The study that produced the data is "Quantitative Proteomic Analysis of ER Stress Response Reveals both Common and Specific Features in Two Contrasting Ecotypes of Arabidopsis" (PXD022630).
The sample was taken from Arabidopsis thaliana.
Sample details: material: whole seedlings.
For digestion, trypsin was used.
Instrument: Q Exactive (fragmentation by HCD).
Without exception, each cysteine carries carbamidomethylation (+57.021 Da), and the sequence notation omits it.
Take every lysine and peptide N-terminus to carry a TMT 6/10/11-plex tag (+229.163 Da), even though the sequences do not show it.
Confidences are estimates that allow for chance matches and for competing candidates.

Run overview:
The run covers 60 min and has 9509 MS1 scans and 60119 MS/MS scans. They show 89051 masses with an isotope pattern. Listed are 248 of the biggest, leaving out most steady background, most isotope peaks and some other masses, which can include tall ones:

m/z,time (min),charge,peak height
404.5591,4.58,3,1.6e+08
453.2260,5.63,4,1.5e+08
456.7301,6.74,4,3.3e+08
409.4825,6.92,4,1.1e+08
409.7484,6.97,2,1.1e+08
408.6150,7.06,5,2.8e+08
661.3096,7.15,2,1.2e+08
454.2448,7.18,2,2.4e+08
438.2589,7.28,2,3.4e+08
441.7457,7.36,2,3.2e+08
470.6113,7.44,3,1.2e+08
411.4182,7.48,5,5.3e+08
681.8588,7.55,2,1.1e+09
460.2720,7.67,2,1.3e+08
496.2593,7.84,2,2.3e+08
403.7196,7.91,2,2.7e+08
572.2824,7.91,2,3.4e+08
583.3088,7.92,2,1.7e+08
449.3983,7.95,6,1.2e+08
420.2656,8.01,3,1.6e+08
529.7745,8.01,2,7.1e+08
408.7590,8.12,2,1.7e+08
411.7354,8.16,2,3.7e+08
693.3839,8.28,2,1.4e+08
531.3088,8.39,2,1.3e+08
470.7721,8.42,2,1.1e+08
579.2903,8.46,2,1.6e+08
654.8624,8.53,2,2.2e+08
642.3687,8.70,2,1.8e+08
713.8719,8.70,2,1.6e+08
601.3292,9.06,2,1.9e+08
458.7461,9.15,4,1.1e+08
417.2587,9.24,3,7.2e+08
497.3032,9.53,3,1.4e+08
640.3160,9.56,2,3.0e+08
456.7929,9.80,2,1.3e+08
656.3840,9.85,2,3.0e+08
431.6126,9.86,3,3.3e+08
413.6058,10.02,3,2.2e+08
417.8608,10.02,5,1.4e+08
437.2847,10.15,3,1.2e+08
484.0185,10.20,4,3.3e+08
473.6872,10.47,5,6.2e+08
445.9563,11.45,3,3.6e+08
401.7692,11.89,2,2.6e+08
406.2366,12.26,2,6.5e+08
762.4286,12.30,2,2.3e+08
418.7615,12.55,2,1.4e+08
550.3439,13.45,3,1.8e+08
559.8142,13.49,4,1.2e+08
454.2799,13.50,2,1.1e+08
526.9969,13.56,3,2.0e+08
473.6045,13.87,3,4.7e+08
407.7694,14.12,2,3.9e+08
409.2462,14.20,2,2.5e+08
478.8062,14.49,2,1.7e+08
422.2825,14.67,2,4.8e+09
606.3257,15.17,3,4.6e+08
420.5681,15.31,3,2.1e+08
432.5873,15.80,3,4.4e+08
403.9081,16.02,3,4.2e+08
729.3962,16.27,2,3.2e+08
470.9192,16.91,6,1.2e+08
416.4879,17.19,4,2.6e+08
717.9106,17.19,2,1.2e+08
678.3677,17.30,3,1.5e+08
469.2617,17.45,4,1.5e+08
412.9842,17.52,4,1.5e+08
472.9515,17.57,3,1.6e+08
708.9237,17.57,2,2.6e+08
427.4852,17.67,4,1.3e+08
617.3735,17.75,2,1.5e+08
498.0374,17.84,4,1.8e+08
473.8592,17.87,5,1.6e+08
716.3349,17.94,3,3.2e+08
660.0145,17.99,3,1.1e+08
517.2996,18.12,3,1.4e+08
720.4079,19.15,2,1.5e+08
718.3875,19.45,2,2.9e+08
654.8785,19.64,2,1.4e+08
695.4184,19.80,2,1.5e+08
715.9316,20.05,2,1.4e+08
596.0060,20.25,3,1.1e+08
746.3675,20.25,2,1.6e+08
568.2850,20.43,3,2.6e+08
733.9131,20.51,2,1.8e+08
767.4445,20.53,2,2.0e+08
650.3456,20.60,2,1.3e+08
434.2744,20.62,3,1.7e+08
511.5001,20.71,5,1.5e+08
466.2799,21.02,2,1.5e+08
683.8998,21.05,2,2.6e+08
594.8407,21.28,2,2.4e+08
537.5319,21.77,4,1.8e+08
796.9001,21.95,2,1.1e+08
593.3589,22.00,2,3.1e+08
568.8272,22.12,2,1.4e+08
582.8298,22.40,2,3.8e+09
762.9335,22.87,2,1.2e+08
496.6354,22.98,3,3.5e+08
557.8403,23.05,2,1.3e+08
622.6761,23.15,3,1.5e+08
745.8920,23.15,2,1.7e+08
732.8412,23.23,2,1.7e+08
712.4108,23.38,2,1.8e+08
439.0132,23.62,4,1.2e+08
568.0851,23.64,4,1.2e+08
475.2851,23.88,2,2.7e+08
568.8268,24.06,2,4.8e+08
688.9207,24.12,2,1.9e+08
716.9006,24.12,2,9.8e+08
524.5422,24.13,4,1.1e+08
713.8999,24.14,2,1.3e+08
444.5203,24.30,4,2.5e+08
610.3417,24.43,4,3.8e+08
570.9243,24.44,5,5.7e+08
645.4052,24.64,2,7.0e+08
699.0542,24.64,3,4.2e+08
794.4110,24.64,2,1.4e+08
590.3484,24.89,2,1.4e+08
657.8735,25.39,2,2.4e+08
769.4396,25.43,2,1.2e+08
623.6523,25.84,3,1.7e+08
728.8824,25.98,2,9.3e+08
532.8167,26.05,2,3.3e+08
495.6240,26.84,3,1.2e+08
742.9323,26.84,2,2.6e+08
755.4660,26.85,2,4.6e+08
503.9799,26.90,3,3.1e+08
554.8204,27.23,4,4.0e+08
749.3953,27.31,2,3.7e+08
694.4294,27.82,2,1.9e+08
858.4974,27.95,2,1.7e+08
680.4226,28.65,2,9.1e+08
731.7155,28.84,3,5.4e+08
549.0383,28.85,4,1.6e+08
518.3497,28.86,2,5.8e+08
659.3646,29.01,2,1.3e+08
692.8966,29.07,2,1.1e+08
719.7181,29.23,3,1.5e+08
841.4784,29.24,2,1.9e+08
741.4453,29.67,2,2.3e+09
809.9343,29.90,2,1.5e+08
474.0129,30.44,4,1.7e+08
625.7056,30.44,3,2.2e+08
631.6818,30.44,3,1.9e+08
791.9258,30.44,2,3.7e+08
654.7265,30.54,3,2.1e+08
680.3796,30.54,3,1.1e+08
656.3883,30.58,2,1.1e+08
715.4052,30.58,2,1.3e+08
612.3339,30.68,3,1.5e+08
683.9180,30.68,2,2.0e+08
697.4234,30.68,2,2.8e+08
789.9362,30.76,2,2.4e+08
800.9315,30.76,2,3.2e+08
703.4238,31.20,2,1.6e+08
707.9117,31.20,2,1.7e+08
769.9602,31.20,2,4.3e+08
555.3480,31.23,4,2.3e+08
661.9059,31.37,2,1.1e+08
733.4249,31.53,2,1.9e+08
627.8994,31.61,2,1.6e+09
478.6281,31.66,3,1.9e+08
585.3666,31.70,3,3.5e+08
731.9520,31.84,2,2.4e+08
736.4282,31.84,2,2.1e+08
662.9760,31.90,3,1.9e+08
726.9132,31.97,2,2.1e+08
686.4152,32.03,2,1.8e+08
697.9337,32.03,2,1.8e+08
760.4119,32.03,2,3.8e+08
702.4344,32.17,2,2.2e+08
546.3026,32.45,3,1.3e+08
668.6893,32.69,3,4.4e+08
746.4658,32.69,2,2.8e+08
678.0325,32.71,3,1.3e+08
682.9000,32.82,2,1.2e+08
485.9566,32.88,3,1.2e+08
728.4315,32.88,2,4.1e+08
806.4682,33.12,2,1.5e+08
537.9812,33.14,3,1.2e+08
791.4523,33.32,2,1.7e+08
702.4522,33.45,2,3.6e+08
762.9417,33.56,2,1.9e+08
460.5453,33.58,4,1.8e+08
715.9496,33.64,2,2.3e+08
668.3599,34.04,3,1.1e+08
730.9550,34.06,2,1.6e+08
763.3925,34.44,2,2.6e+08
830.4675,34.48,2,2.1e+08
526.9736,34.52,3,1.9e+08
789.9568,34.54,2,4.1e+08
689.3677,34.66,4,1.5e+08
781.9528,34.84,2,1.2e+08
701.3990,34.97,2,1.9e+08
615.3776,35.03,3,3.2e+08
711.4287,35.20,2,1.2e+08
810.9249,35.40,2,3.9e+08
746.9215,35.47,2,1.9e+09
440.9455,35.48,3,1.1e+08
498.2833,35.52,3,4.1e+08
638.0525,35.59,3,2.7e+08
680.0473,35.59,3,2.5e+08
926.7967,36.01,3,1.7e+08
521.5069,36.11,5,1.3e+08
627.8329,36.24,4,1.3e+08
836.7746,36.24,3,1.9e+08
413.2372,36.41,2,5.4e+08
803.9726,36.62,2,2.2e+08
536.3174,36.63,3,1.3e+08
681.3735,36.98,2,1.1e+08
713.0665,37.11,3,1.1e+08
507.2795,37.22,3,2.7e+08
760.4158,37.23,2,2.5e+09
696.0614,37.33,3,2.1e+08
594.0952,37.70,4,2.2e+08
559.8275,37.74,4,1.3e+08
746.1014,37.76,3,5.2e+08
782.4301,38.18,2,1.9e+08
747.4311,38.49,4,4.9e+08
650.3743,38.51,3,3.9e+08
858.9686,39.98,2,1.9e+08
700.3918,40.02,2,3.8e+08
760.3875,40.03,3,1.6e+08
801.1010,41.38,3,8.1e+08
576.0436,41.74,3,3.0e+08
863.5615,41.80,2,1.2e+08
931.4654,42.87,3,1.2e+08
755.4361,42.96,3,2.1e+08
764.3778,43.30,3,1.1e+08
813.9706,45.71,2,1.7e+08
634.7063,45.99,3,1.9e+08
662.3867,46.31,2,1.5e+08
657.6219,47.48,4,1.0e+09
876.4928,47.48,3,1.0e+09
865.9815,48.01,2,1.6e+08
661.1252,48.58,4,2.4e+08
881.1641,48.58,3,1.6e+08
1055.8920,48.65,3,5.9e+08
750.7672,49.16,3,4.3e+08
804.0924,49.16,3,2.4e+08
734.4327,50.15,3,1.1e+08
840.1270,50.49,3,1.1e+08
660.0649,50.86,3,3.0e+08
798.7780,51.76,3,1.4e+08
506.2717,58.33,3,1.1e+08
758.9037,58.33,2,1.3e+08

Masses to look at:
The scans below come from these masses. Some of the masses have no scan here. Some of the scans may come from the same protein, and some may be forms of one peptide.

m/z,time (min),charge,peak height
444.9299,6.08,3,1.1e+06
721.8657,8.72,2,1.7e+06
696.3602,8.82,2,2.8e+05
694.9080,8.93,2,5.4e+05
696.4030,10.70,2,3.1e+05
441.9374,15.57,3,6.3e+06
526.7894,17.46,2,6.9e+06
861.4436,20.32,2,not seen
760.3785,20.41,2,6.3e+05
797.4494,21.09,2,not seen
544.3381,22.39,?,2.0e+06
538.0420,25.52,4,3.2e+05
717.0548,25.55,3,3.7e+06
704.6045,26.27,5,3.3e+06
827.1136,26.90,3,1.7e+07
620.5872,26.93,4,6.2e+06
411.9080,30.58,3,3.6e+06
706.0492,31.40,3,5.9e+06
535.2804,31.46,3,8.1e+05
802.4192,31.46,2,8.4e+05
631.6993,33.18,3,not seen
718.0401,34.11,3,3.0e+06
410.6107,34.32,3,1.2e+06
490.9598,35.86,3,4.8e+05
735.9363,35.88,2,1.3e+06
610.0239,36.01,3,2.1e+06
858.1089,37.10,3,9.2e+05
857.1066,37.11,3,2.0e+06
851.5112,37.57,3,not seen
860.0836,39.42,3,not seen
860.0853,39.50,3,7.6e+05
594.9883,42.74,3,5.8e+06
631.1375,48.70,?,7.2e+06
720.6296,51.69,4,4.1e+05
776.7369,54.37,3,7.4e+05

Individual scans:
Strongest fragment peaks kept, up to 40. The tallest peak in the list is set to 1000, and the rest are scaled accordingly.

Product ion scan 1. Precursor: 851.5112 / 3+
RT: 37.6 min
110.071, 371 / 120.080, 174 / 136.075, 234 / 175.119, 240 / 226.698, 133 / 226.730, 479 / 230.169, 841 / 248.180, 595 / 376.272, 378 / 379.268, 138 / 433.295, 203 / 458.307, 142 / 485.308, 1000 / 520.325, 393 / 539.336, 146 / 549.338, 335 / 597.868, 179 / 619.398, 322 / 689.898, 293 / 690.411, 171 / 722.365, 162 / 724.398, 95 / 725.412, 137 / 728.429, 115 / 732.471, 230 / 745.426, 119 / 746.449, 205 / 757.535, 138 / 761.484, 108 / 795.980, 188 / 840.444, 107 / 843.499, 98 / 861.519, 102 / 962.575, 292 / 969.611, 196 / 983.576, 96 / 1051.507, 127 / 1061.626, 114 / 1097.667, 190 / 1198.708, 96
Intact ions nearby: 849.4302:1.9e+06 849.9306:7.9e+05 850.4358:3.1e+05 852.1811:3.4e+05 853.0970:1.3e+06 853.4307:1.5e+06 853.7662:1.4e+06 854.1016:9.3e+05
Top hit: AVKPDQPPSIVTELVSGK
Confidence in the match: 0.99
Next best: none
Protein: hypothetical protein (AT9943_LOCUS1823, A0A7G2DUH3)
Peak identities:
376.27	y1
433.30	y2
520.33	y3
619.40	y4
732.47	y5
861.52	y6
962.58	y7
1061.63	y8
728.43	y12++
757.54	b3
379.27	b3++
969.61	b5
485.31	b5++
1097.67	b6
549.34	b6++
597.87	b7++
689.90	b9++
746.45	b10++
795.98	b11++
843.50	y6-H2O
230.17	whole tag
690.41	b9++ isotope

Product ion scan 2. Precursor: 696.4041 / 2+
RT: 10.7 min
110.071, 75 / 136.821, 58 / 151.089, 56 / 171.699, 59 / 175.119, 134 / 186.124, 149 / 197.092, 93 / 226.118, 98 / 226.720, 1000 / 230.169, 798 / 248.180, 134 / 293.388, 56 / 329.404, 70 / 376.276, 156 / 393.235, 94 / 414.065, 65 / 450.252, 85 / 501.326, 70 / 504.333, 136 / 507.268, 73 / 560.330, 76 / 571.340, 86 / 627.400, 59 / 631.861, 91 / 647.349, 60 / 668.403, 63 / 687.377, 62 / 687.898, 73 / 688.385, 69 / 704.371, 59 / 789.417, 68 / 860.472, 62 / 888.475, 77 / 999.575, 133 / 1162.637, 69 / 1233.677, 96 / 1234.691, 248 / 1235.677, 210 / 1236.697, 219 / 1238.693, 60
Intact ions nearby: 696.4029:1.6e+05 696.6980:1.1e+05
Top hit: YGGPQGVQK
Confidence in the match: 0.99
Next best: none
Protein: Protein RTF1 homolog (VIP5, Q9C950)
Peak identities:
376.28	y1
504.33	y2
999.58	y8
393.24	b1
450.25	b2
507.27	b3
789.42	b6
888.48	b7
860.47	a7
687.90	p-NH3++
230.17	whole tag

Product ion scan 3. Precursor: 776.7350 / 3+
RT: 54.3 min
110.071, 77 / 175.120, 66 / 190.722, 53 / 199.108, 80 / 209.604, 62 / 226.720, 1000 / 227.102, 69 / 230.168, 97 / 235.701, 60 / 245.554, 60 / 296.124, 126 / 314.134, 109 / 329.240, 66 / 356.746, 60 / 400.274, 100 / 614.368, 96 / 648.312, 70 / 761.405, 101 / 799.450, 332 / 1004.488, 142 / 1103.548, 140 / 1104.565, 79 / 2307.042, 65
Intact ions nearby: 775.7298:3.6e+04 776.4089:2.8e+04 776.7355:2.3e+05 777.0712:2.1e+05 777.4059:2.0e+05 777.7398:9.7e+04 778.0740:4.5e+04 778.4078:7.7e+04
Top hit: VAVDGQPESIVQDIENMVR
Confidence in the match: 0.99
Next best: none
Protein: Phragmoplastin DRP1C (DRP1C, Q8LF21) (or a close relative)
Peak identities:
175.12	y1
648.31	y5
761.41	y6
1004.49	y8
1103.55	y9
329.24	b1
400.27	b2
614.37	b4
799.45	b6
296.12	internal-PES-H2O
314.13	internal-PES
230.17	whole tag
1104.57	y9 isotope

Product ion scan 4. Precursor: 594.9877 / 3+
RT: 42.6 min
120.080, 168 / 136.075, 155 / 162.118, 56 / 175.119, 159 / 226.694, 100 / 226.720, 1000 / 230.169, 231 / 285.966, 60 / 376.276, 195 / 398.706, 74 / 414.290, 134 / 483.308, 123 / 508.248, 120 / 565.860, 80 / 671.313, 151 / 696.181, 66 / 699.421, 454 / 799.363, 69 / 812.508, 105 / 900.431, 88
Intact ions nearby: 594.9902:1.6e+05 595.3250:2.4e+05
Top hit: LAIGDLATQYFADR
Confidence in the match: 0.99
Next best: none
Protein: T-complex protein 1 subunit eta (CCT7, Q9SF16)
Peak identities:
175.12	y1
508.25	y4
671.31	y5
799.36	y6
900.43	y7
414.29	b2
699.42	b5
812.51	b6
120.08	immonium F
136.08	immonium Y
230.17	whole tag

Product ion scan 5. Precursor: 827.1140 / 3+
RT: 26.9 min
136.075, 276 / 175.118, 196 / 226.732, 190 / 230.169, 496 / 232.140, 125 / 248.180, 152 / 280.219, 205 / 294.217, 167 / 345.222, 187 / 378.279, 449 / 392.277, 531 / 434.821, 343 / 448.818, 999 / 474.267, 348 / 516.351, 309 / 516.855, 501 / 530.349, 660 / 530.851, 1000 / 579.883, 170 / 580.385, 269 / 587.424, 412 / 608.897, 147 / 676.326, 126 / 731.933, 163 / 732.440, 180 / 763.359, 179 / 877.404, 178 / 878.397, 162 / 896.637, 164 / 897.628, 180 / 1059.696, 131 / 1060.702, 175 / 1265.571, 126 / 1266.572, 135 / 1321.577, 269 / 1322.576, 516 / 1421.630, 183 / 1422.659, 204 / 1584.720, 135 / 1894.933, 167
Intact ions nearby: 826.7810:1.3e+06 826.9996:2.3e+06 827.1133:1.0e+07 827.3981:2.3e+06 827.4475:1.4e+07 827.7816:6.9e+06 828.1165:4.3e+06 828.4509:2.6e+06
Top hit: KPVLYVGGGCLNSSDELGR
Confidence in the match: 0.99
Next best: none
Protein: Acetolactate synthase, chloroplastic (ALS, P17597)
Peak identities:
175.12	y1
232.14	y2
345.22	y3
474.27	y4
676.33	y6
763.36	y7
877.40	y8
1321.58	y13
587.42	b1
294.22	b1++
392.28	b3++
896.64	b4
448.82	b4++
1059.70	b5
530.35	b5++
579.88	b6++
136.08	immonium Y
230.17	whole tag
878.40	y8 isotope
897.63	b4 isotope

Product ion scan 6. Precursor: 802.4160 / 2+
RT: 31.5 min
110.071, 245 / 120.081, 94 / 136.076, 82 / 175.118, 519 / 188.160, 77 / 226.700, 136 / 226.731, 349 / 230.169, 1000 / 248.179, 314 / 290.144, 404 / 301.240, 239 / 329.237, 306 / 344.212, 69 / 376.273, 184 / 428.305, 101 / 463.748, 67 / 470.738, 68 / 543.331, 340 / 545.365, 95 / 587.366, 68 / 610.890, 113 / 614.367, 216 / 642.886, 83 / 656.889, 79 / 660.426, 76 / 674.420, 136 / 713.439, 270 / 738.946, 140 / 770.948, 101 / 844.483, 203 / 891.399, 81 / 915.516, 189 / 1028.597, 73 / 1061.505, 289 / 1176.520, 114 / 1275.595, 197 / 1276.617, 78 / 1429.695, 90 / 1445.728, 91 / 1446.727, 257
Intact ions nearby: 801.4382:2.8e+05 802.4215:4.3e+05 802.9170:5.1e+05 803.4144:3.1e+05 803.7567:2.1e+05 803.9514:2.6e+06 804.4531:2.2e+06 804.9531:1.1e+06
Top hit: VVDAVMAIGNDDR
Confidence in the match: 0.99
Next best: none
Protein: T-complex protein 1 subunit eta (CCT7, Q9SF16)
Peak identities:
175.12	y1
290.14	y2
891.40	y8
1061.51	y10
1176.52	y11
1275.60	y12
329.24	b1
428.31	b2
543.33	b3
614.37	b4
713.44	b5
844.48	b6
915.52	b7
1028.60	b8
1429.70	b12
301.24	a1
230.17	whole tag
1276.62	y12 isotope

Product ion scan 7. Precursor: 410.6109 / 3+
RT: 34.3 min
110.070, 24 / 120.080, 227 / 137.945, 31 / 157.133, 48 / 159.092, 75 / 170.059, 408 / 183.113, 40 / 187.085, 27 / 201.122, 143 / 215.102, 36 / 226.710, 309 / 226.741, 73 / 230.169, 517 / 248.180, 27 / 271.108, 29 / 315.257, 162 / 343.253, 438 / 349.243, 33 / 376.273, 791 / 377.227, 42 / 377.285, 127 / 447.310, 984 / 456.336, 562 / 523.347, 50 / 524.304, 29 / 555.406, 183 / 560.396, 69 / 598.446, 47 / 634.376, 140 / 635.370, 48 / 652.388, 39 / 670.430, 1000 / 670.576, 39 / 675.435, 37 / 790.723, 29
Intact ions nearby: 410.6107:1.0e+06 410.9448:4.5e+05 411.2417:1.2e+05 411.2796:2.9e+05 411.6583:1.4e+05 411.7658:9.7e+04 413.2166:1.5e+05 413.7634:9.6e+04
Top hit: ILVDIAK
Confidence in the match: 0.99
Next best: none
Protein: T-complex protein 1 subunit eta (CCT7, Q9SF16)
Peak identities:
376.27	y1
447.31	y2
560.40	y3
343.25	b1
456.34	b2
555.41	b3
670.43	b4
315.26	a1
215.10	internal-VD
230.17	whole tag

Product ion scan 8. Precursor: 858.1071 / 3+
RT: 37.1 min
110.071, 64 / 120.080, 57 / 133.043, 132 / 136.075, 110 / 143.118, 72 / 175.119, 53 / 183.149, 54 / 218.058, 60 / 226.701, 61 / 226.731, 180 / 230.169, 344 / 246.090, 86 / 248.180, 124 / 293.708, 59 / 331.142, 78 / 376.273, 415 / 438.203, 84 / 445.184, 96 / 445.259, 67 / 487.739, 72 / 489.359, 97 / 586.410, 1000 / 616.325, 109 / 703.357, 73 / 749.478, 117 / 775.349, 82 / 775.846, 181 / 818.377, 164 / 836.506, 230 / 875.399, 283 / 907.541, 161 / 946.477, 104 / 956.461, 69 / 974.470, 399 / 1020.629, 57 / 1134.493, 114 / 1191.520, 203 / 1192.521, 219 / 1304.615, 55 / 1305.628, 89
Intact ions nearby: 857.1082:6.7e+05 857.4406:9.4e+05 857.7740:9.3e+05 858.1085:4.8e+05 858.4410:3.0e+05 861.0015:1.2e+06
Top hit: NTGNSDGVCGINMLASYPIK picked at isotope +3
Confidence in the match: 0.95
Next best: NTGNSDGVCGIN(deam)MLASYPIK picked at isotope +2 (0.05)
Protein: XBCP3 (AXX17_At1g09860, A0A178W5J9)
Peak identities for the first candidate:
376.27	y1
489.36	y2
586.41	y3
293.71	y3++
749.48	y4
836.51	y5
907.54	y6
1020.63	y7
445.26	b2
616.33	b4
703.36	b5
818.38	b6
875.40	b7
974.47	b8
1134.49	b9
1191.52	b10
1304.62	b11
956.46	b8-H2O
946.48	a8
218.06	internal-CG
246.09	internal-NM
331.14	internal-CGI
445.18	internal-CGIN
133.04	immonium C(cam)
136.08	immonium Y
230.17	whole tag
1192.52	b10 isotope
1305.63	b11 isotope

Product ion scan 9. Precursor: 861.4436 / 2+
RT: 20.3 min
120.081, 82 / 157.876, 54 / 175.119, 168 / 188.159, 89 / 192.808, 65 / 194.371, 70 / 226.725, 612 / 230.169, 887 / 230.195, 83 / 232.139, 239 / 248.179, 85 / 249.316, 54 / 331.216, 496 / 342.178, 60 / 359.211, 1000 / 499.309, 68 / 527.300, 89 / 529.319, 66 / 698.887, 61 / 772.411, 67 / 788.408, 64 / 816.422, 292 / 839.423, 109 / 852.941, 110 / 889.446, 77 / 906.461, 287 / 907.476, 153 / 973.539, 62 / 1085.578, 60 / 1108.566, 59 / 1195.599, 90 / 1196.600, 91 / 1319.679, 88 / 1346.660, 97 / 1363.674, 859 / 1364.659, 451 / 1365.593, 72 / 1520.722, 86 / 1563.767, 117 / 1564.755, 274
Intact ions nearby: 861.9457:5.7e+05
Top hit: EPASTTPSLTFEGR
Confidence in the match: 0.90
Next best: none
Protein: AT-hook motif nuclear-localized protein 5 (AHL5, Q8GXB3)
Peak identities:
175.12	y1
232.14	y2
906.46	y8
1108.57	y10
1195.60	y11
1363.67	y13
359.21	b1
527.30	b3
816.42	b6
889.45	y8-NH3
1346.66	y13-NH3
331.22	a1
499.31	a3
852.94	p-NH3++
120.08	immonium F
230.17	whole tag
907.48	y8 isotope
1196.60	y11 isotope
1364.66	y13 isotope

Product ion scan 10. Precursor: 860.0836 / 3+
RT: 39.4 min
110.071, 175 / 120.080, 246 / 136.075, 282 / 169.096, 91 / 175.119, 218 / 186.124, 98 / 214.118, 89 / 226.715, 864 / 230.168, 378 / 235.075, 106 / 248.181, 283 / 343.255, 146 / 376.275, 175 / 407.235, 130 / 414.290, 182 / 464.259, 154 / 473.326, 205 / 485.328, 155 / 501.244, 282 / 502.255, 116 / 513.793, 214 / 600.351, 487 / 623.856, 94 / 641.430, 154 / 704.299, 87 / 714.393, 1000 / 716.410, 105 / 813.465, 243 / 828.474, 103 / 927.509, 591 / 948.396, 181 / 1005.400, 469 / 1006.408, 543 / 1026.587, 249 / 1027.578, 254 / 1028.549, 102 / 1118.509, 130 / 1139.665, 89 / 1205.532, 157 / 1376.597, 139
Top hit: AIADNVNVLSM(ox)SLGGGMSDYYR
Confidence in the match: 0.99
Next best: none
Protein: Subtilisin-like protease SBT1.7 (SBT1.7, O65351)
Peak identities:
175.12	y1
501.24	y3
948.40	y8
1005.40	y9
1118.51	y10
1205.53	y11
414.29	b2
485.33	b3
600.35	b4
714.39	b5
813.47	b6
927.51	b7
1026.59	b8
1139.67	b9
186.12	internal-NV-CO
214.12	internal-NV
235.08	internal-SM(ox)
136.08	immonium Y
230.17	whole tag
502.26	y3 isotope
1006.41	y9 isotope
1027.58	b8 isotope

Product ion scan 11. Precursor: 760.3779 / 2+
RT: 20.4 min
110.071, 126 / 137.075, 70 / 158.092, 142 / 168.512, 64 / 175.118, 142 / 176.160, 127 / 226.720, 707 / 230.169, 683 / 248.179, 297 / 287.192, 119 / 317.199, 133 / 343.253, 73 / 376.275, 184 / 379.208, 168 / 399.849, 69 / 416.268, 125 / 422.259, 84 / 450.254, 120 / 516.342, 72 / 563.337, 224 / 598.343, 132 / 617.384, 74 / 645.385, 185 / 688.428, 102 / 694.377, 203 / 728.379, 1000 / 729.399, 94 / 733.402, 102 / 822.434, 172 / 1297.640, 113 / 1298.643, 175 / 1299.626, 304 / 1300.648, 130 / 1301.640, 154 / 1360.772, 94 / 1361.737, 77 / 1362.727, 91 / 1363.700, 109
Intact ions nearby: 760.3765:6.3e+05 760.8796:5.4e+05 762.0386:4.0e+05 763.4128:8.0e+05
Top hit: GYIMQQTM(ox)FR
Confidence in the match: 0.90
Next best: none
Protein: Lactoylglutathione lyase (At1g08110, Q8H0V3)
Peak identities:
175.12	y1
287.19	b1
450.25	b2
563.34	b3
694.38	b4
822.43	b5
158.09	y1-NH3
422.26	a2
728.38	p-CH4SO++
230.17	whole tag

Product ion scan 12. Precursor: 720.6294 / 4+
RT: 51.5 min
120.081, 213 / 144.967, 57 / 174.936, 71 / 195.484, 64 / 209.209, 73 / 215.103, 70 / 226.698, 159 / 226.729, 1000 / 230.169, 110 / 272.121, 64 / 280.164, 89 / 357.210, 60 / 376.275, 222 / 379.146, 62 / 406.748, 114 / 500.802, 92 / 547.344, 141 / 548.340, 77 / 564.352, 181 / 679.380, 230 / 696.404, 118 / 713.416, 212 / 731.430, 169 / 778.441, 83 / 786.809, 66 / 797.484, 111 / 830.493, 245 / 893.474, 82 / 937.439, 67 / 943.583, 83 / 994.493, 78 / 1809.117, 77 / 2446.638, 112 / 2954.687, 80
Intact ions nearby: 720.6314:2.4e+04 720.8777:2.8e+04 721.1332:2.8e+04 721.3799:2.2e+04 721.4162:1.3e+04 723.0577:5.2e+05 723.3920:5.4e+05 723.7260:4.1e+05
Top hit: AVFPSVIGAVDGVEAMDVDVDSTK
Confidence in the match: 0.90
Next best: none
Protein: Actin-related protein 4 (ARP4, Q84M92)
Peak identities:
376.28	y1
564.35	y3
679.38	y4
778.44	y5
893.47	y6
547.34	b3
731.43	b5
830.49	b6
943.58	b7
713.42	b5-H2O
215.10	internal-VD
272.12	internal-VDG
357.21	internal-SVIG
120.08	immonium F
230.17	whole tag
548.34	b3 isotope

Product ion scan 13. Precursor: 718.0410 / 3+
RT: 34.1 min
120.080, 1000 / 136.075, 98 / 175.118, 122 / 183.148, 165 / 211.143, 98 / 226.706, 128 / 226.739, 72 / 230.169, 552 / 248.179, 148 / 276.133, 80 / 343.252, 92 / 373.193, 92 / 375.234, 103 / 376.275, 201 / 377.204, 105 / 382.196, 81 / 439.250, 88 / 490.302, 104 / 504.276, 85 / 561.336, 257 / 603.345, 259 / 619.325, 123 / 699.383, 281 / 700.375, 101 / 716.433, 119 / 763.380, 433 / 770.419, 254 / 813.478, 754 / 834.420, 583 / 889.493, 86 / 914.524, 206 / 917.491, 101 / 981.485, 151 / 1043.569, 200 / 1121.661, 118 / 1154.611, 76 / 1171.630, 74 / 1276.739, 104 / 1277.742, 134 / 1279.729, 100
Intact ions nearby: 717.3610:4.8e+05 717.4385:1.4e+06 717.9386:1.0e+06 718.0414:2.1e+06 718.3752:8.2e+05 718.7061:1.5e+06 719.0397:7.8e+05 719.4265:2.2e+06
Top hit: M(ox)IGTDAFQETPIVEVTR
Confidence in the match: 0.99
Next best: none
Protein: Acetolactate synthase, chloroplastic (ALS, P17597)
Peak identities:
175.12	y1
375.23	y3
504.28	y4
603.35	y5
716.43	y6
813.48	y7
914.52	y8
1043.57	y9
1171.63	y10
377.20	b1
763.38	b5
834.42	b6
981.49	b7
1154.61	y10-NH3
699.38	b5-CH4SO
770.42	b6-CH4SO
917.49	b7-CH4SO
183.15	internal-PI-CO
211.14	internal-PI
276.13	internal-FQ
439.25	internal-PIVE
120.08	immonium F
230.17	whole tag
700.38	b5-CH4SO isotope

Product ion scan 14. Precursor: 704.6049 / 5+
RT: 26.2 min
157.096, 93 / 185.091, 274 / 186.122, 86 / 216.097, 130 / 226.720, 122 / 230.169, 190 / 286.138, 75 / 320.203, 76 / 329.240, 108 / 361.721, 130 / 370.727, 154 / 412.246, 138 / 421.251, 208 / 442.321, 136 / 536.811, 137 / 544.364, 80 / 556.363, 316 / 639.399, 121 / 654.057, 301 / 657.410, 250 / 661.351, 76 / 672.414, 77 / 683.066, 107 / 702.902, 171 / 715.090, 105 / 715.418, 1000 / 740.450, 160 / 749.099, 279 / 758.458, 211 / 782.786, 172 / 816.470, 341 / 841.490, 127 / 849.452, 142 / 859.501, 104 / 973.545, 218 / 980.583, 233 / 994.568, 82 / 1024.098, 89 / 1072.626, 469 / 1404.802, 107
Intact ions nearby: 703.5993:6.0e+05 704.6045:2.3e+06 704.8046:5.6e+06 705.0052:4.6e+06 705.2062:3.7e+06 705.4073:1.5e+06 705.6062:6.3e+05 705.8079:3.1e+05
Top hit: VLNTTTNVTTTPSPTKPTKPETFISR
Confidence in the match: 0.99
Next best: none
Protein: Acetolactate synthase, chloroplastic (ALS, P17597)
Peak identities:
849.45	y7
1404.80	y10
702.90	y10++
980.58	y13++
654.06	y13+++
1024.10	y14++
683.07	y14+++
715.42	y15+++
749.10	y16+++
782.79	y17+++
816.47	y18+++
329.24	b1
442.32	b2
556.36	b3
657.41	b4
758.46	b5
859.50	b6
973.55	b7
1072.63	b8
639.40	b4-H2O
740.45	b5-H2O
841.49	b6-H2O
157.10	internal-PS-CO
185.09	internal-PS
216.10	internal-NT
286.14	internal-TPS
230.17	whole tag

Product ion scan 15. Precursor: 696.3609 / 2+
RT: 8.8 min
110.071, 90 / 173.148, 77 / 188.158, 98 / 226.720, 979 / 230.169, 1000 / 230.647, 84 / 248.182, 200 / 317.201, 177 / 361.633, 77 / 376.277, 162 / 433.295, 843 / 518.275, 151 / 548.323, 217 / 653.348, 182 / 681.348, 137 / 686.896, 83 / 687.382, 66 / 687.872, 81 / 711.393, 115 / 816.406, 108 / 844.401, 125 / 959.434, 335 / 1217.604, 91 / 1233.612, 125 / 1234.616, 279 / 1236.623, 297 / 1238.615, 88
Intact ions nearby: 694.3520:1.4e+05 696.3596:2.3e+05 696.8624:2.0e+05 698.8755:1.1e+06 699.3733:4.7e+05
Top hit: SSNYYN(deam)GK
Confidence in the match: 0.99
Next best: none
Protein: Protein RTF1 homolog (VIP5, Q9C950)
Peak identities:
376.28	y1
433.30	y2
548.32	y3
711.39	y4
317.20	b1
518.28	b3
681.35	b4
844.40	b5
959.43	b6
653.35	a4
816.41	a5
230.17	whole tag

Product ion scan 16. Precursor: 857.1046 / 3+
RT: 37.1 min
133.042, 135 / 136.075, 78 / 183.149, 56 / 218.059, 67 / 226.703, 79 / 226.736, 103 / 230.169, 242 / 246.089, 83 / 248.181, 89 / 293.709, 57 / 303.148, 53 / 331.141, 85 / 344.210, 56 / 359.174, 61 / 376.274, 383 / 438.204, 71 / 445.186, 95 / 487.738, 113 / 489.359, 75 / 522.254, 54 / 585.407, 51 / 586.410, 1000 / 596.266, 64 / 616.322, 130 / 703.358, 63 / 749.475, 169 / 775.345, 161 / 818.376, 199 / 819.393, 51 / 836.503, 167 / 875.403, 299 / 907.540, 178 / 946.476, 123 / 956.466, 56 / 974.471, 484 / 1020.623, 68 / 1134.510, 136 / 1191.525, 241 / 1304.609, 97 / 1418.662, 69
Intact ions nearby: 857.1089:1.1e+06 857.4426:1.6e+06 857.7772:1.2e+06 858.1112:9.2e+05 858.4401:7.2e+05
Top hit: NTGNSDGVCGINMLASYPIK
Confidence in the match: 0.99
Next best: none
Protein: XBCP3 (AXX17_At1g09860, A0A178W5J9)
Peak identities:
376.27	y1
489.36	y2
586.41	y3
293.71	y3++
749.48	y4
836.50	y5
907.54	y6
1020.62	y7
344.21	b1
616.32	b4
703.36	b5
818.38	b6
875.40	b7
974.47	b8
1134.51	b9
1191.53	b10
1304.61	b11
1418.66	b12
956.47	b8-H2O
946.48	a8
218.06	internal-CG
246.09	internal-NM
331.14	internal-CGI
359.17	internal-INM
445.19	internal-CGIN
133.04	immonium C(cam)
136.08	immonium Y
230.17	whole tag
819.39	b6 isotope

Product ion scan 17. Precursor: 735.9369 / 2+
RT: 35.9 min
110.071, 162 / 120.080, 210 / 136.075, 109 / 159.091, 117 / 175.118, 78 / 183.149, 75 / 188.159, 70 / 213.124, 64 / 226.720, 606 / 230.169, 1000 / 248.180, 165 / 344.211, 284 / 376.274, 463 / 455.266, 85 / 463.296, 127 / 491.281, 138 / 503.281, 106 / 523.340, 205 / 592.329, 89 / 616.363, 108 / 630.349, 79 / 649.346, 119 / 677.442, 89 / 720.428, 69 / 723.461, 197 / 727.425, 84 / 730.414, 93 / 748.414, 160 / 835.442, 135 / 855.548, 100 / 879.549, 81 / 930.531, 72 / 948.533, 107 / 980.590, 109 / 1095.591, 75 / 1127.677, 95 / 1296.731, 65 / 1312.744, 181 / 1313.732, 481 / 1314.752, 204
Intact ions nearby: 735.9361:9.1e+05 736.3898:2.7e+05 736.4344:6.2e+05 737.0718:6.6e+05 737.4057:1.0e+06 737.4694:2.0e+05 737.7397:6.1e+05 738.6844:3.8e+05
Top hit: NFTGVSLFK
Confidence in the match: 0.99
Next best: none
Protein: Subtilisin-like protease SBT1.7 (SBT1.7, O65351)
Peak identities:
376.27	y1
523.34	y2
723.46	y4
879.55	y6
980.59	y7
1127.68	y8
344.21	b1
491.28	b2
592.33	b3
649.35	b4
748.41	b5
835.44	b6
948.53	b7
1095.59	b8
730.41	b5-H2O
930.53	b7-H2O
720.43	a5
727.43	p-NH3++
120.08	immonium F
230.17	whole tag

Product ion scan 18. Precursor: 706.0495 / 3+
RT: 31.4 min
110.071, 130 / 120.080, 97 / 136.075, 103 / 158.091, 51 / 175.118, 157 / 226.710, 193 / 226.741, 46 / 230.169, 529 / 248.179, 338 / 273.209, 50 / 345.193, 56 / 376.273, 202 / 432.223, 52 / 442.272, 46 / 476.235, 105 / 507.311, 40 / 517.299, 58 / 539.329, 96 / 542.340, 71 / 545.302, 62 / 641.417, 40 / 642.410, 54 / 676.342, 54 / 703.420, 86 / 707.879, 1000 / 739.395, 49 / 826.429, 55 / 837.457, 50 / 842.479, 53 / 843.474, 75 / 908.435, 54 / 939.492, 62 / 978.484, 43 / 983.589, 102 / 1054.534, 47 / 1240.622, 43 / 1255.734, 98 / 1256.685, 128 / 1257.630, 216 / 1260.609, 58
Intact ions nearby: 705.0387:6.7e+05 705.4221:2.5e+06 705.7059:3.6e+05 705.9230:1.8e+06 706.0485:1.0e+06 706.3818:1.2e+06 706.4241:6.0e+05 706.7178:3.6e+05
Top hit: AQLVSNINACTAVGDVVR
Confidence in the match: 0.90
Next best: none
Protein: T-complex protein 1 subunit eta (CCT7, Q9SF16)
Peak identities:
175.12	y1
545.30	y5
908.44	y17++
542.34	b3
641.42	b4
842.48	b6
158.09	y1-NH3
1257.63	y12-NH3
273.21	a1
230.17	whole tag

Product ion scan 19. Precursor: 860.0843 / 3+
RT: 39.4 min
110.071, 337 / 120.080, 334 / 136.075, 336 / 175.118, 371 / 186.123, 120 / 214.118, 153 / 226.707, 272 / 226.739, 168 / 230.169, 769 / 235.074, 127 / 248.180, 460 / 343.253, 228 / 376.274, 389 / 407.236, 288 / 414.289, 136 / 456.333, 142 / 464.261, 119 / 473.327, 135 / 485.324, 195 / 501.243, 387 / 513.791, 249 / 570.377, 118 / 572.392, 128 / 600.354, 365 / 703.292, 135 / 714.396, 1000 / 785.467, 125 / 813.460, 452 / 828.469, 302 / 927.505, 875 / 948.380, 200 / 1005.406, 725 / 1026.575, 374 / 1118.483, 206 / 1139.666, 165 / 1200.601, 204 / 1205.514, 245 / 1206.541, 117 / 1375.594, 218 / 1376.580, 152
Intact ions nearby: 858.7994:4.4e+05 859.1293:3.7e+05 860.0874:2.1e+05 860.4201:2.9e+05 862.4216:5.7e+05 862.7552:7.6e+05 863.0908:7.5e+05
Same precursor as scan 10 and at about the same time. The peaks in common include that scan's b7, b8, b9, y1, y3, y8, y9 and y11.
Top hit: AIADNVNVLSM(ox)SLGGGMSDYYR
Confidence in the match: 0.99
Next best: none
Protein: Subtilisin-like protease SBT1.7 (SBT1.7, O65351)
Peak identities:
175.12	y1
501.24	y3
703.29	y5
948.38	y8
1005.41	y9
1118.48	y10
1205.51	y11
414.29	b2
485.32	b3
600.35	b4
714.40	b5
813.46	b6
927.51	b7
1026.58	b8
1139.67	b9
1375.59	y13-CH4SO
785.47	a6
186.12	internal-NV-CO
214.12	internal-NV
235.07	internal-SM(ox)
136.08	immonium Y
230.17	whole tag
1376.58	y13-CH4SO isotope

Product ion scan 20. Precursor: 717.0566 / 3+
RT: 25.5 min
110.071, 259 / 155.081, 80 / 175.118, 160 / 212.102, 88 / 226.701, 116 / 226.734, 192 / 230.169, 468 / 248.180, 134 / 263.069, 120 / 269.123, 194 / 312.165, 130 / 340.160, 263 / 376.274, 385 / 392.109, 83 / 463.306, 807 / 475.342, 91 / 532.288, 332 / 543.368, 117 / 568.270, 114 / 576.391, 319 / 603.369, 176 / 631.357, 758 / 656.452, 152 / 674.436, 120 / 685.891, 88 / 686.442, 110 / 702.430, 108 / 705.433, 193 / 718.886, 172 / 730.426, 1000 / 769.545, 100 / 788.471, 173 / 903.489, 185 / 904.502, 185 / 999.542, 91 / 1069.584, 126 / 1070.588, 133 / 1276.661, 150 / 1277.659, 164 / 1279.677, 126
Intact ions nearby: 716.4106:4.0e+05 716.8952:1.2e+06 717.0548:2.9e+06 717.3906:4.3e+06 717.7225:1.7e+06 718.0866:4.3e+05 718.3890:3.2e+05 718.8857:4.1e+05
Top hit: NSTVVPGGGAIDM(ox)EISK
Confidence in the match: 0.99
Next best: none
Protein: T-complex protein 1 subunit eta (CCT7, Q9SF16)
Peak identities:
376.27	y1
463.31	y2
576.39	y3
705.43	y4
532.29	b3
631.36	b4
730.43	b5
1069.58	b10
788.47	y5-CH4SO
903.49	y6-CH4SO
1279.68	b12-H2O
603.37	a4
702.43	a5
155.08	internal-PG
212.10	internal-PGG
263.07	internal-DM(ox)
269.12	internal-PGGG
340.16	internal-PGGGA
392.11	internal-DM(ox)E
230.17	whole tag
904.50	y6-CH4SO isotope
1070.59	b10 isotope

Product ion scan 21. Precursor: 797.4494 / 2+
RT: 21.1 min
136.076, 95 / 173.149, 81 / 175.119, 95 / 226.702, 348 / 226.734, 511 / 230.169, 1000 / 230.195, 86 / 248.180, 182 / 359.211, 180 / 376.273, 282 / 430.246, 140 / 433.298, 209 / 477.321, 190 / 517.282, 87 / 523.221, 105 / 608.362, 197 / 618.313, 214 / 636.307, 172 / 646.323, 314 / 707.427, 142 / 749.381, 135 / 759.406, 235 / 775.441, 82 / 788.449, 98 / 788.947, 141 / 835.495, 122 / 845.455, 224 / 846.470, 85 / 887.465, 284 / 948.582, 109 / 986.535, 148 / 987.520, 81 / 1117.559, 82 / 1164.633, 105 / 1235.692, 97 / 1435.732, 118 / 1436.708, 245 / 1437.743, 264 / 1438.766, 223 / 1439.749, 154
Top hit: EASEIQVMTK
Confidence in the match: 0.99
Next best: none
Protein: Sugar transporter ERD6-like 17 (SFP1, Q94CI7)
Peak identities:
376.27	y1
477.32	y2
608.36	y3
707.43	y4
835.50	y5
948.58	y6
1164.63	y8
1235.69	y9
359.21	b1
430.25	b2
517.28	b3
646.32	b4
759.41	b5
887.47	b6
986.54	b7
1117.56	b8
788.45	p-H2O++
788.95	p-NH3++
230.17	whole tag

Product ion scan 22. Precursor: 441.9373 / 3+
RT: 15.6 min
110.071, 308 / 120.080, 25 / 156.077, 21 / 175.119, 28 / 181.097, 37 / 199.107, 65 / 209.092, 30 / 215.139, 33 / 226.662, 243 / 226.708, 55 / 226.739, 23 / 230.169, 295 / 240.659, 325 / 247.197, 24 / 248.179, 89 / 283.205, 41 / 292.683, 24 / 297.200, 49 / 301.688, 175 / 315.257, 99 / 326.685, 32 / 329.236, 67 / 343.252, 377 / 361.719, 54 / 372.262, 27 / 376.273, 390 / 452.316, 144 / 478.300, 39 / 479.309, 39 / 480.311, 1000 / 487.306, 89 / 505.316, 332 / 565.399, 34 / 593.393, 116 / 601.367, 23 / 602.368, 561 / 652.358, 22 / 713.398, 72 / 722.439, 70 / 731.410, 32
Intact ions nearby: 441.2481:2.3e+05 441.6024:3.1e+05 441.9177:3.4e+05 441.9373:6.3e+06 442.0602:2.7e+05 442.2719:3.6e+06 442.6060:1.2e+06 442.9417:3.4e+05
Top hit: LHLEPEK
Confidence in the match: 0.99
Next best: none
Protein: Phragmoplastin DRP1C (DRP1C, Q8LF21)
Peak identities:
376.27	y1
505.32	y2
602.37	y3
301.69	y3++
731.41	y4
343.25	b1
480.31	b2
240.66	b2++
593.39	b3
297.20	b3++
722.44	b4
361.72	b4++
487.31	y2-H2O
292.68	y3-H2O++
713.40	y4-H2O
315.26	a1
452.32	a2
565.40	a3
110.07	immonium H
230.17	whole tag

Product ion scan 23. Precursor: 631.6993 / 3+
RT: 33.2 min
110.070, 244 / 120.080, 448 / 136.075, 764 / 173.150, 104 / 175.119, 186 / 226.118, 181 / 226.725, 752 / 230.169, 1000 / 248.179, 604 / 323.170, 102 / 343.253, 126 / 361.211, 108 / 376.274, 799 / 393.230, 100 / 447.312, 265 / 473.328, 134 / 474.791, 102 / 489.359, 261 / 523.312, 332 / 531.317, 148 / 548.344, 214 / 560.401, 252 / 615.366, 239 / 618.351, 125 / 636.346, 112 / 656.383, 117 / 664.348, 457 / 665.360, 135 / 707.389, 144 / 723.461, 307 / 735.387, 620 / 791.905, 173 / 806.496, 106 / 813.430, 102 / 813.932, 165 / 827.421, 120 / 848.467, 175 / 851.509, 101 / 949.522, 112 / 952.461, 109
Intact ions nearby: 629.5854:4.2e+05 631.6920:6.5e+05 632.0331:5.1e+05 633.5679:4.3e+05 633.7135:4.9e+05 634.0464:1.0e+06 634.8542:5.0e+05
Top hit: TFGEAIPPQYAIK
Confidence in the match: 0.99
Next best: none
Protein: Acetolactate synthase, chloroplastic (ALS, P17597)
Peak identities:
376.27	y1
489.36	y2
560.40	y3
723.46	y4
851.51	y5
474.79	y6++
523.31	y7++
615.37	y9++
664.35	b4
735.39	b5
848.47	b6
636.35	a4
707.39	a5
226.12	internal-PQ
323.17	internal-PPQ
120.08	immonium F
136.08	immonium Y
230.17	whole tag
665.36	b4 isotope

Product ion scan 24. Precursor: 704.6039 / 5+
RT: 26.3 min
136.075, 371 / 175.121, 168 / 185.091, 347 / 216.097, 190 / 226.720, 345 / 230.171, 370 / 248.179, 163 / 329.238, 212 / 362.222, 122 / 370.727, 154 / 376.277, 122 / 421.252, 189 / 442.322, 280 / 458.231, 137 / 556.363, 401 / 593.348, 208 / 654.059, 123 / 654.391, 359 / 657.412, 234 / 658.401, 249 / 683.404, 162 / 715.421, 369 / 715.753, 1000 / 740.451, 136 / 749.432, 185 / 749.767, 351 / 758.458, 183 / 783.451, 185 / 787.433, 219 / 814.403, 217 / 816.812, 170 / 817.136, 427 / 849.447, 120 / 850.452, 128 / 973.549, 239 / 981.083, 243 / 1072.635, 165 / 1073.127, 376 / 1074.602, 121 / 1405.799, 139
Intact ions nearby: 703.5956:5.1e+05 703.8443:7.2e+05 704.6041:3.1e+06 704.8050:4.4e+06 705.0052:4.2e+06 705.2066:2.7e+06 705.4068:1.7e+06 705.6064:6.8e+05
The same precursor as scan 14 and at about the same time. The peaks in common include that scan's b2, b3, b4, b5, b7, y7, y13+++ and y15+++.
Top hit: VLNTTTNVTTTPSPTKPTKPETFISR
Confidence in the match: 0.90
Next best: none
Protein: Acetolactate synthase, chloroplastic (ALS, P17597)
Peak identities:
175.12	y1
849.45	y7
654.06	y13+++
715.42	y15+++
329.24	b1
442.32	b2
556.36	b3
657.41	b4
758.46	b5
973.55	b7
740.45	b5-H2O
230.17	whole tag
850.45	y7 isotope

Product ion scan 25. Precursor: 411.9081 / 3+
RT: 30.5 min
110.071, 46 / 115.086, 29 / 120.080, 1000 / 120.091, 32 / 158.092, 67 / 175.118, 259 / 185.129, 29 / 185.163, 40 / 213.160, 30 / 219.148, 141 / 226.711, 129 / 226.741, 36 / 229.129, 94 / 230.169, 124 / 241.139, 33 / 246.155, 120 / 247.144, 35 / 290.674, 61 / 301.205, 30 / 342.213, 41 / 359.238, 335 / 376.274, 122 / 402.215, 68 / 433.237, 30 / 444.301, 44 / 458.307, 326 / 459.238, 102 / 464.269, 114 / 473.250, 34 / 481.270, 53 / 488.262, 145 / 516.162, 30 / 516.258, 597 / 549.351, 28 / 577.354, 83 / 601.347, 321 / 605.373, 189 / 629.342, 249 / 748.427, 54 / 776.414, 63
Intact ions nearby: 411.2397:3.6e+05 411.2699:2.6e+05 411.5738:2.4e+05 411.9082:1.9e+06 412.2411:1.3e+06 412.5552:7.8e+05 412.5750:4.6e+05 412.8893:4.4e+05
Top hit: GDGGLFVLAR
Confidence in the match: 0.99
Next best: none
Protein: Probable plastid-lipid-associated protein 3, chloroplastic (PAP3, O82291)
Peak identities:
175.12	y1
246.16	y2
359.24	y3
458.31	y4
605.37	y5
402.22	b2
459.24	b3
516.26	b4
629.34	b5
776.41	b6
158.09	y1-NH3
229.13	y2-NH3
342.21	y3-NH3
488.26	a4
601.35	a5
185.13	internal-LA
185.16	internal-VL-CO
213.16	internal-VL
219.15	internal-FV-CO
247.14	internal-FV
120.08	immonium F
230.17	whole tag

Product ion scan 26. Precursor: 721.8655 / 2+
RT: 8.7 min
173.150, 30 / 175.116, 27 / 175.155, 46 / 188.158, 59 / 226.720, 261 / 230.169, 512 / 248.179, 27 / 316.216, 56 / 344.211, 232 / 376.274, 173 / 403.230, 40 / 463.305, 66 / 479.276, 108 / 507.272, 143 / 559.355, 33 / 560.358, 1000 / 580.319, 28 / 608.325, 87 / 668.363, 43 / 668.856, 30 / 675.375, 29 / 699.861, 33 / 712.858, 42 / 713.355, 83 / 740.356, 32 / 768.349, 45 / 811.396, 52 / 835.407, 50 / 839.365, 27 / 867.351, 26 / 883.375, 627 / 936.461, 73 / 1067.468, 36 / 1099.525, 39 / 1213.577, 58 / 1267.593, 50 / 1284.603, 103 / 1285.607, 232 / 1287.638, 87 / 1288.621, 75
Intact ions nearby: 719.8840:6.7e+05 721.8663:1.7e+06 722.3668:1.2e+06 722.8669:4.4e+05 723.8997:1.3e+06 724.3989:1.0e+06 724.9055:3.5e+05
Top hit: NYTCDPSK
Confidence in the match: 0.99
Next best: none
Protein: Subtilisin-like protease SBT1.7 (SBT1.7, O65351)
Peak identities:
376.27	y1
463.31	y2
560.36	y3
675.38	y4
835.41	y5
936.46	y6
1099.53	y7
344.21	b1
507.27	b2
608.33	b3
768.35	b4
883.38	b5
1067.47	b7
316.22	a1
479.28	a2
580.32	a3
740.36	a4
712.86	p-H2O++
713.36	p-NH3++
230.17	whole tag

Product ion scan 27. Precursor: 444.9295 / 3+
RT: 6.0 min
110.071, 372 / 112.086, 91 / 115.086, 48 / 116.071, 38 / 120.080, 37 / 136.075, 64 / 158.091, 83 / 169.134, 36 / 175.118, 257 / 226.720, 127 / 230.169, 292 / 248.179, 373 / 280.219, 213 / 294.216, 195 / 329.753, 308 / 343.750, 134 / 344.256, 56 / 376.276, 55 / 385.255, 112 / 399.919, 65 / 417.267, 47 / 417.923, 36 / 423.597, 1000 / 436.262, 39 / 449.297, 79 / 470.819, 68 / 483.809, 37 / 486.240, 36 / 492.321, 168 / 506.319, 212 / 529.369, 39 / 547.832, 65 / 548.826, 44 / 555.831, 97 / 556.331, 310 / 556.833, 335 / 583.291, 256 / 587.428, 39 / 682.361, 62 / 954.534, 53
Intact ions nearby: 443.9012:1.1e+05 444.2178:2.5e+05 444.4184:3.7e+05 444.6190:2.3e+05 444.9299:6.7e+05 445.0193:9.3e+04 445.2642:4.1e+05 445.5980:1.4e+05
Top hit: KVPGGNM(ox)R
Confidence in the match: 0.99
Next best: none
Protein: T-complex protein 1 subunit eta (CCT7, Q9SF16)
Peak identities:
175.12	y1
587.43	b1
294.22	b1++
343.75	b2++
449.30	b5++
506.32	b6++
158.09	y1-NH3
486.24	y5-CH4SO
583.29	y6-CH4SO
682.36	y7-CH4SO
423.60	p-CH4SO+++
112.09	immonium R-NH3
230.17	whole tag
344.26	b2++ isotope

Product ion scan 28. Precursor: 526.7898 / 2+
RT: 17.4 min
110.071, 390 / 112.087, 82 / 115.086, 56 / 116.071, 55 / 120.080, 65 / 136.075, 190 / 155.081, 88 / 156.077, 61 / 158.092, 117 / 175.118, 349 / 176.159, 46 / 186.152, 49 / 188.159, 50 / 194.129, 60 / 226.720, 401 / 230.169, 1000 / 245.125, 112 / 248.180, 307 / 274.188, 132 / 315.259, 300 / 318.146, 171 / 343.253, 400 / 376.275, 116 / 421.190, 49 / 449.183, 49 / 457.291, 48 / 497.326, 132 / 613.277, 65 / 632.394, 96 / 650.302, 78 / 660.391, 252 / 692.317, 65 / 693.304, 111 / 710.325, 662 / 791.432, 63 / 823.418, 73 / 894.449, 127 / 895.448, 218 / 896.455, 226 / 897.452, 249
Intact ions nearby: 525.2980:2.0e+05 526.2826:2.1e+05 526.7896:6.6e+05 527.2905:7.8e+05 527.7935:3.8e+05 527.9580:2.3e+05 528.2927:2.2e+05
Top hit: LPGYMSR
Confidence in the match: 0.99
Next best: none
Protein: Acetolactate synthase, chloroplastic (ALS, P17597)
Peak identities:
175.12	y1
613.28	y5
710.33	y6
343.25	b1
497.33	b3
660.39	b4
791.43	b5
158.09	y1-NH3
245.13	y2-NH3
692.32	y6-H2O
693.30	y6-NH3
315.26	a1
632.39	a4
318.15	internal-PGY
449.18	internal-PGYM
112.09	immonium R-NH3
136.08	immonium Y
230.17	whole tag

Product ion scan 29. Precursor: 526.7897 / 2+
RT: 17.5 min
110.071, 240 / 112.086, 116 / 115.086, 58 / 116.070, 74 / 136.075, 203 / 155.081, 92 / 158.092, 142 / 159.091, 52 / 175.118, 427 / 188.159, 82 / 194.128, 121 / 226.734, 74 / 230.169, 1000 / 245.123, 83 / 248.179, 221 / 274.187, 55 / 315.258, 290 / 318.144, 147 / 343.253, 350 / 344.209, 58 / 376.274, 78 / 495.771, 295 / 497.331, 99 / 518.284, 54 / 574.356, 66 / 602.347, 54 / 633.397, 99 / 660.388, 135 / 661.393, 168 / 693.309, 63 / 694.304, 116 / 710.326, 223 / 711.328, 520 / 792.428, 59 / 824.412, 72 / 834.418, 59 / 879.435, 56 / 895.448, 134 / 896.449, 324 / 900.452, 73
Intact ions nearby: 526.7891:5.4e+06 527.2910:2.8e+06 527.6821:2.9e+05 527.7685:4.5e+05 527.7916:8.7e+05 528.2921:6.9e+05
Same precursor as scan 28 and at about the same time. The peaks in common include that scan's b1, b3, b4, y1 and y6.
Top hit: LPGYMSR
Confidence in the match: 0.99
Next best: none
Protein: Acetolactate synthase, chloroplastic (ALS, P17597)
Peak identities:
175.12	y1
710.33	y6
343.25	b1
497.33	b3
660.39	b4
158.09	y1-NH3
245.12	y2-NH3
315.26	a1
318.14	internal-PGY
112.09	immonium R-NH3
136.08	immonium Y
230.17	whole tag

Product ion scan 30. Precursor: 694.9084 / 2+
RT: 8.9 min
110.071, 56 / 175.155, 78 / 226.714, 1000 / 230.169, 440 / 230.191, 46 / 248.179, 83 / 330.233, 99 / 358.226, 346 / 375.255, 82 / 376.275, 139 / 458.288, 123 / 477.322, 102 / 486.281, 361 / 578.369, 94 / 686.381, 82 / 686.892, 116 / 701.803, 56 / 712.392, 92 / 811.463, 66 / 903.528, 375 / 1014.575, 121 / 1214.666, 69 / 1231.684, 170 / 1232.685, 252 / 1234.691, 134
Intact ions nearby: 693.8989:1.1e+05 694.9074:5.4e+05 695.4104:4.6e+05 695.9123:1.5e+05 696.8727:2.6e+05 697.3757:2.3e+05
Top hit: QQPEVTTK
Confidence in the match: 0.99
Next best: none
Protein: Neurofilament protein-like protein (At3g05900, F4J9K9)
Peak identities:
376.28	y1
477.32	y2
578.37	y3
903.53	y6
358.23	b1
486.28	b2
712.39	b4
811.46	b5
1014.58	y7-NH3
330.23	a1
458.29	a2
686.38	p-NH3++
230.17	whole tag
686.89	p-NH3++ isotope

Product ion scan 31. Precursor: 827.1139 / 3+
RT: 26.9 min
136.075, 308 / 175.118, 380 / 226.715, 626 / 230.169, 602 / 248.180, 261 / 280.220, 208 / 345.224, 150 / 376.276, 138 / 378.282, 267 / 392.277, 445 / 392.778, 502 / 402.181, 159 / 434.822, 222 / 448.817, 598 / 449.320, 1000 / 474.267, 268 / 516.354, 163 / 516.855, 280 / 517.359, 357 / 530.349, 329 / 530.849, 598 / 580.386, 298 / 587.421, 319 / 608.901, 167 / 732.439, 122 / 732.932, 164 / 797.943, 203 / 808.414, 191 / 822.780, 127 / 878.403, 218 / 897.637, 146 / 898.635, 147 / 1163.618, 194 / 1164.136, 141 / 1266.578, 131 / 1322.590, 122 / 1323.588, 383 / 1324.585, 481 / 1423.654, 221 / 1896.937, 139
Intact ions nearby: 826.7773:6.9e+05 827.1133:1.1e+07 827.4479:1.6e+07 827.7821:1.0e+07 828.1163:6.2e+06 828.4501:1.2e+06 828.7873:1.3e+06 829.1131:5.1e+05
Same precursor as scan 5 and at about the same time. Recurring here: scan 5's b1, b3++, b4++, b5++, y1, y3 and y4.
Top hit: KPVLYVGGGCLNSSDELGR
Confidence in the match: 0.90
Next best: none
Protein: Acetolactate synthase, chloroplastic (ALS, P17597)
Peak identities:
175.12	y1
345.22	y3
474.27	y4
587.42	b1
392.28	b3++
448.82	b4++
530.35	b5++
136.08	immonium Y
230.17	whole tag

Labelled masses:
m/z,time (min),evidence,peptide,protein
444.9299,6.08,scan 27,KVPGGNM(ox)R,CCT7
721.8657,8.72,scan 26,NYTCDPSK,SBT1.7
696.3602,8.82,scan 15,SSNYYN(deam)GK,VIP5
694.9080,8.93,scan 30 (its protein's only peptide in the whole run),QQPEVTTK,Neurofilament protein-like protein (F4J9K9) (rests on one peptide)
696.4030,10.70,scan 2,YGGPQGVQK,VIP5
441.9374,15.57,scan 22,LHLEPEK,DRP1C
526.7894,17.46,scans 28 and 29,LPGYMSR,ALS
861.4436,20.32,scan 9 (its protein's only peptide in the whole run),EPASTTPSLTFEGR,AHL5 (rests on one peptide)
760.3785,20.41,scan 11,GYIMQQTM(ox)FR,At1g08110
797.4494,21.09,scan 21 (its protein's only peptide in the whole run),EASEIQVMTK,SFP1 (rests on one peptide)
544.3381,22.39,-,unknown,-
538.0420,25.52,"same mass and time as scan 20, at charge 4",NSTVVPGGGAIDM(ox)EISK,CCT7
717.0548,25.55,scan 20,NSTVVPGGGAIDM(ox)EISK,CCT7
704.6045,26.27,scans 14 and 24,VLNTTTNVTTTPSPTKPTKPETFISR,ALS
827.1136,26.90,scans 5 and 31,KPVLYVGGGCLNSSDELGR,ALS
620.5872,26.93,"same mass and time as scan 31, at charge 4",KPVLYVGGGCLNSSDELGR,ALS
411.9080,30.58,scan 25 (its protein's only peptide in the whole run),GDGGLFVLAR,PAP3 (rests on one peptide)
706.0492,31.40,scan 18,AQLVSNINACTAVGDVVR,CCT7
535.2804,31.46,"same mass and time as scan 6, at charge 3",VVDAVMAIGNDDR,CCT7
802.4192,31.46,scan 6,VVDAVMAIGNDDR,CCT7
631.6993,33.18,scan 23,TFGEAIPPQYAIK,ALS
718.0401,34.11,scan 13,M(ox)IGTDAFQETPIVEVTR,ALS
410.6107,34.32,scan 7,ILVDIAK,CCT7
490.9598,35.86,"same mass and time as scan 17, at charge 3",NFTGVSLFK,SBT1.7
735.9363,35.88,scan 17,NFTGVSLFK,SBT1.7
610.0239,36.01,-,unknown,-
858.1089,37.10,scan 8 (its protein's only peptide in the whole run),NTGNSDGVCGINMLASYPIK picked at isotope +3,XBCP3 (A0A178W5J9) (rests on one peptide)
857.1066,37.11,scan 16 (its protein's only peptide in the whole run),NTGNSDGVCGINMLASYPIK,XBCP3 (A0A178W5J9) (rests on one peptide)
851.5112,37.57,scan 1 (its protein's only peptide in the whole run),AVKPDQPPSIVTELVSGK,hypothetical protein (A0A7G2DUH3) (rests on one peptide)
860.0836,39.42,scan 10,AIADNVNVLSM(ox)SLGGGMSDYYR,SBT1.7
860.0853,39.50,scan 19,AIADNVNVLSM(ox)SLGGGMSDYYR,SBT1.7
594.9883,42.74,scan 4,LAIGDLATQYFADR,CCT7
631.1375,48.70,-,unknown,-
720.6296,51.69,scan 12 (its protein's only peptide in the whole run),AVFPSVIGAVDGVEAMDVDVDSTK,ARP4 (rests on one peptide)
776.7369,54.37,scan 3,VAVDGQPESIVQDIENMVR,DRP1C (or a close relative)

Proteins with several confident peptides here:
- Scans 2 and 15: 2 peptides of Protein RTF1 homolog (VIP5, Q9C950). These scans cover residues 512-519 and 594-602 of its 643 residues.
- Scans 3 and 22: 2 peptides of Phragmoplastin DRP1C (DRP1C, Q8LF21). These scans cover residues 150-168 and 496-502 of its 614 residues. 1 of the peptides could also come from a close relative.
- Scans 4, 6, 7, 18, 20 and 27: 6 peptides of T-complex protein 1 subunit eta (CCT7, Q9SF16). These scans cover residues 23-40, 81-87, 182-194, 202-209, 296-309 and 405-421 of its 557 residues.
- Scans 5, 13, 14, 23, 24, 28, 29 and 31: 5 peptides of Acetolactate synthase, chloroplastic (ALS, P17597). These scans cover residues 65-90, 200-216, 273-279, 301-319 and 457-469 of its 670 residues.
- Scans 10, 17, 19 and 26: 3 peptides of Subtilisin-like protease SBT1.7 (SBT1.7, O65351). These scans cover residues 270-291, 352-360 and 644-651 of its 757 residues.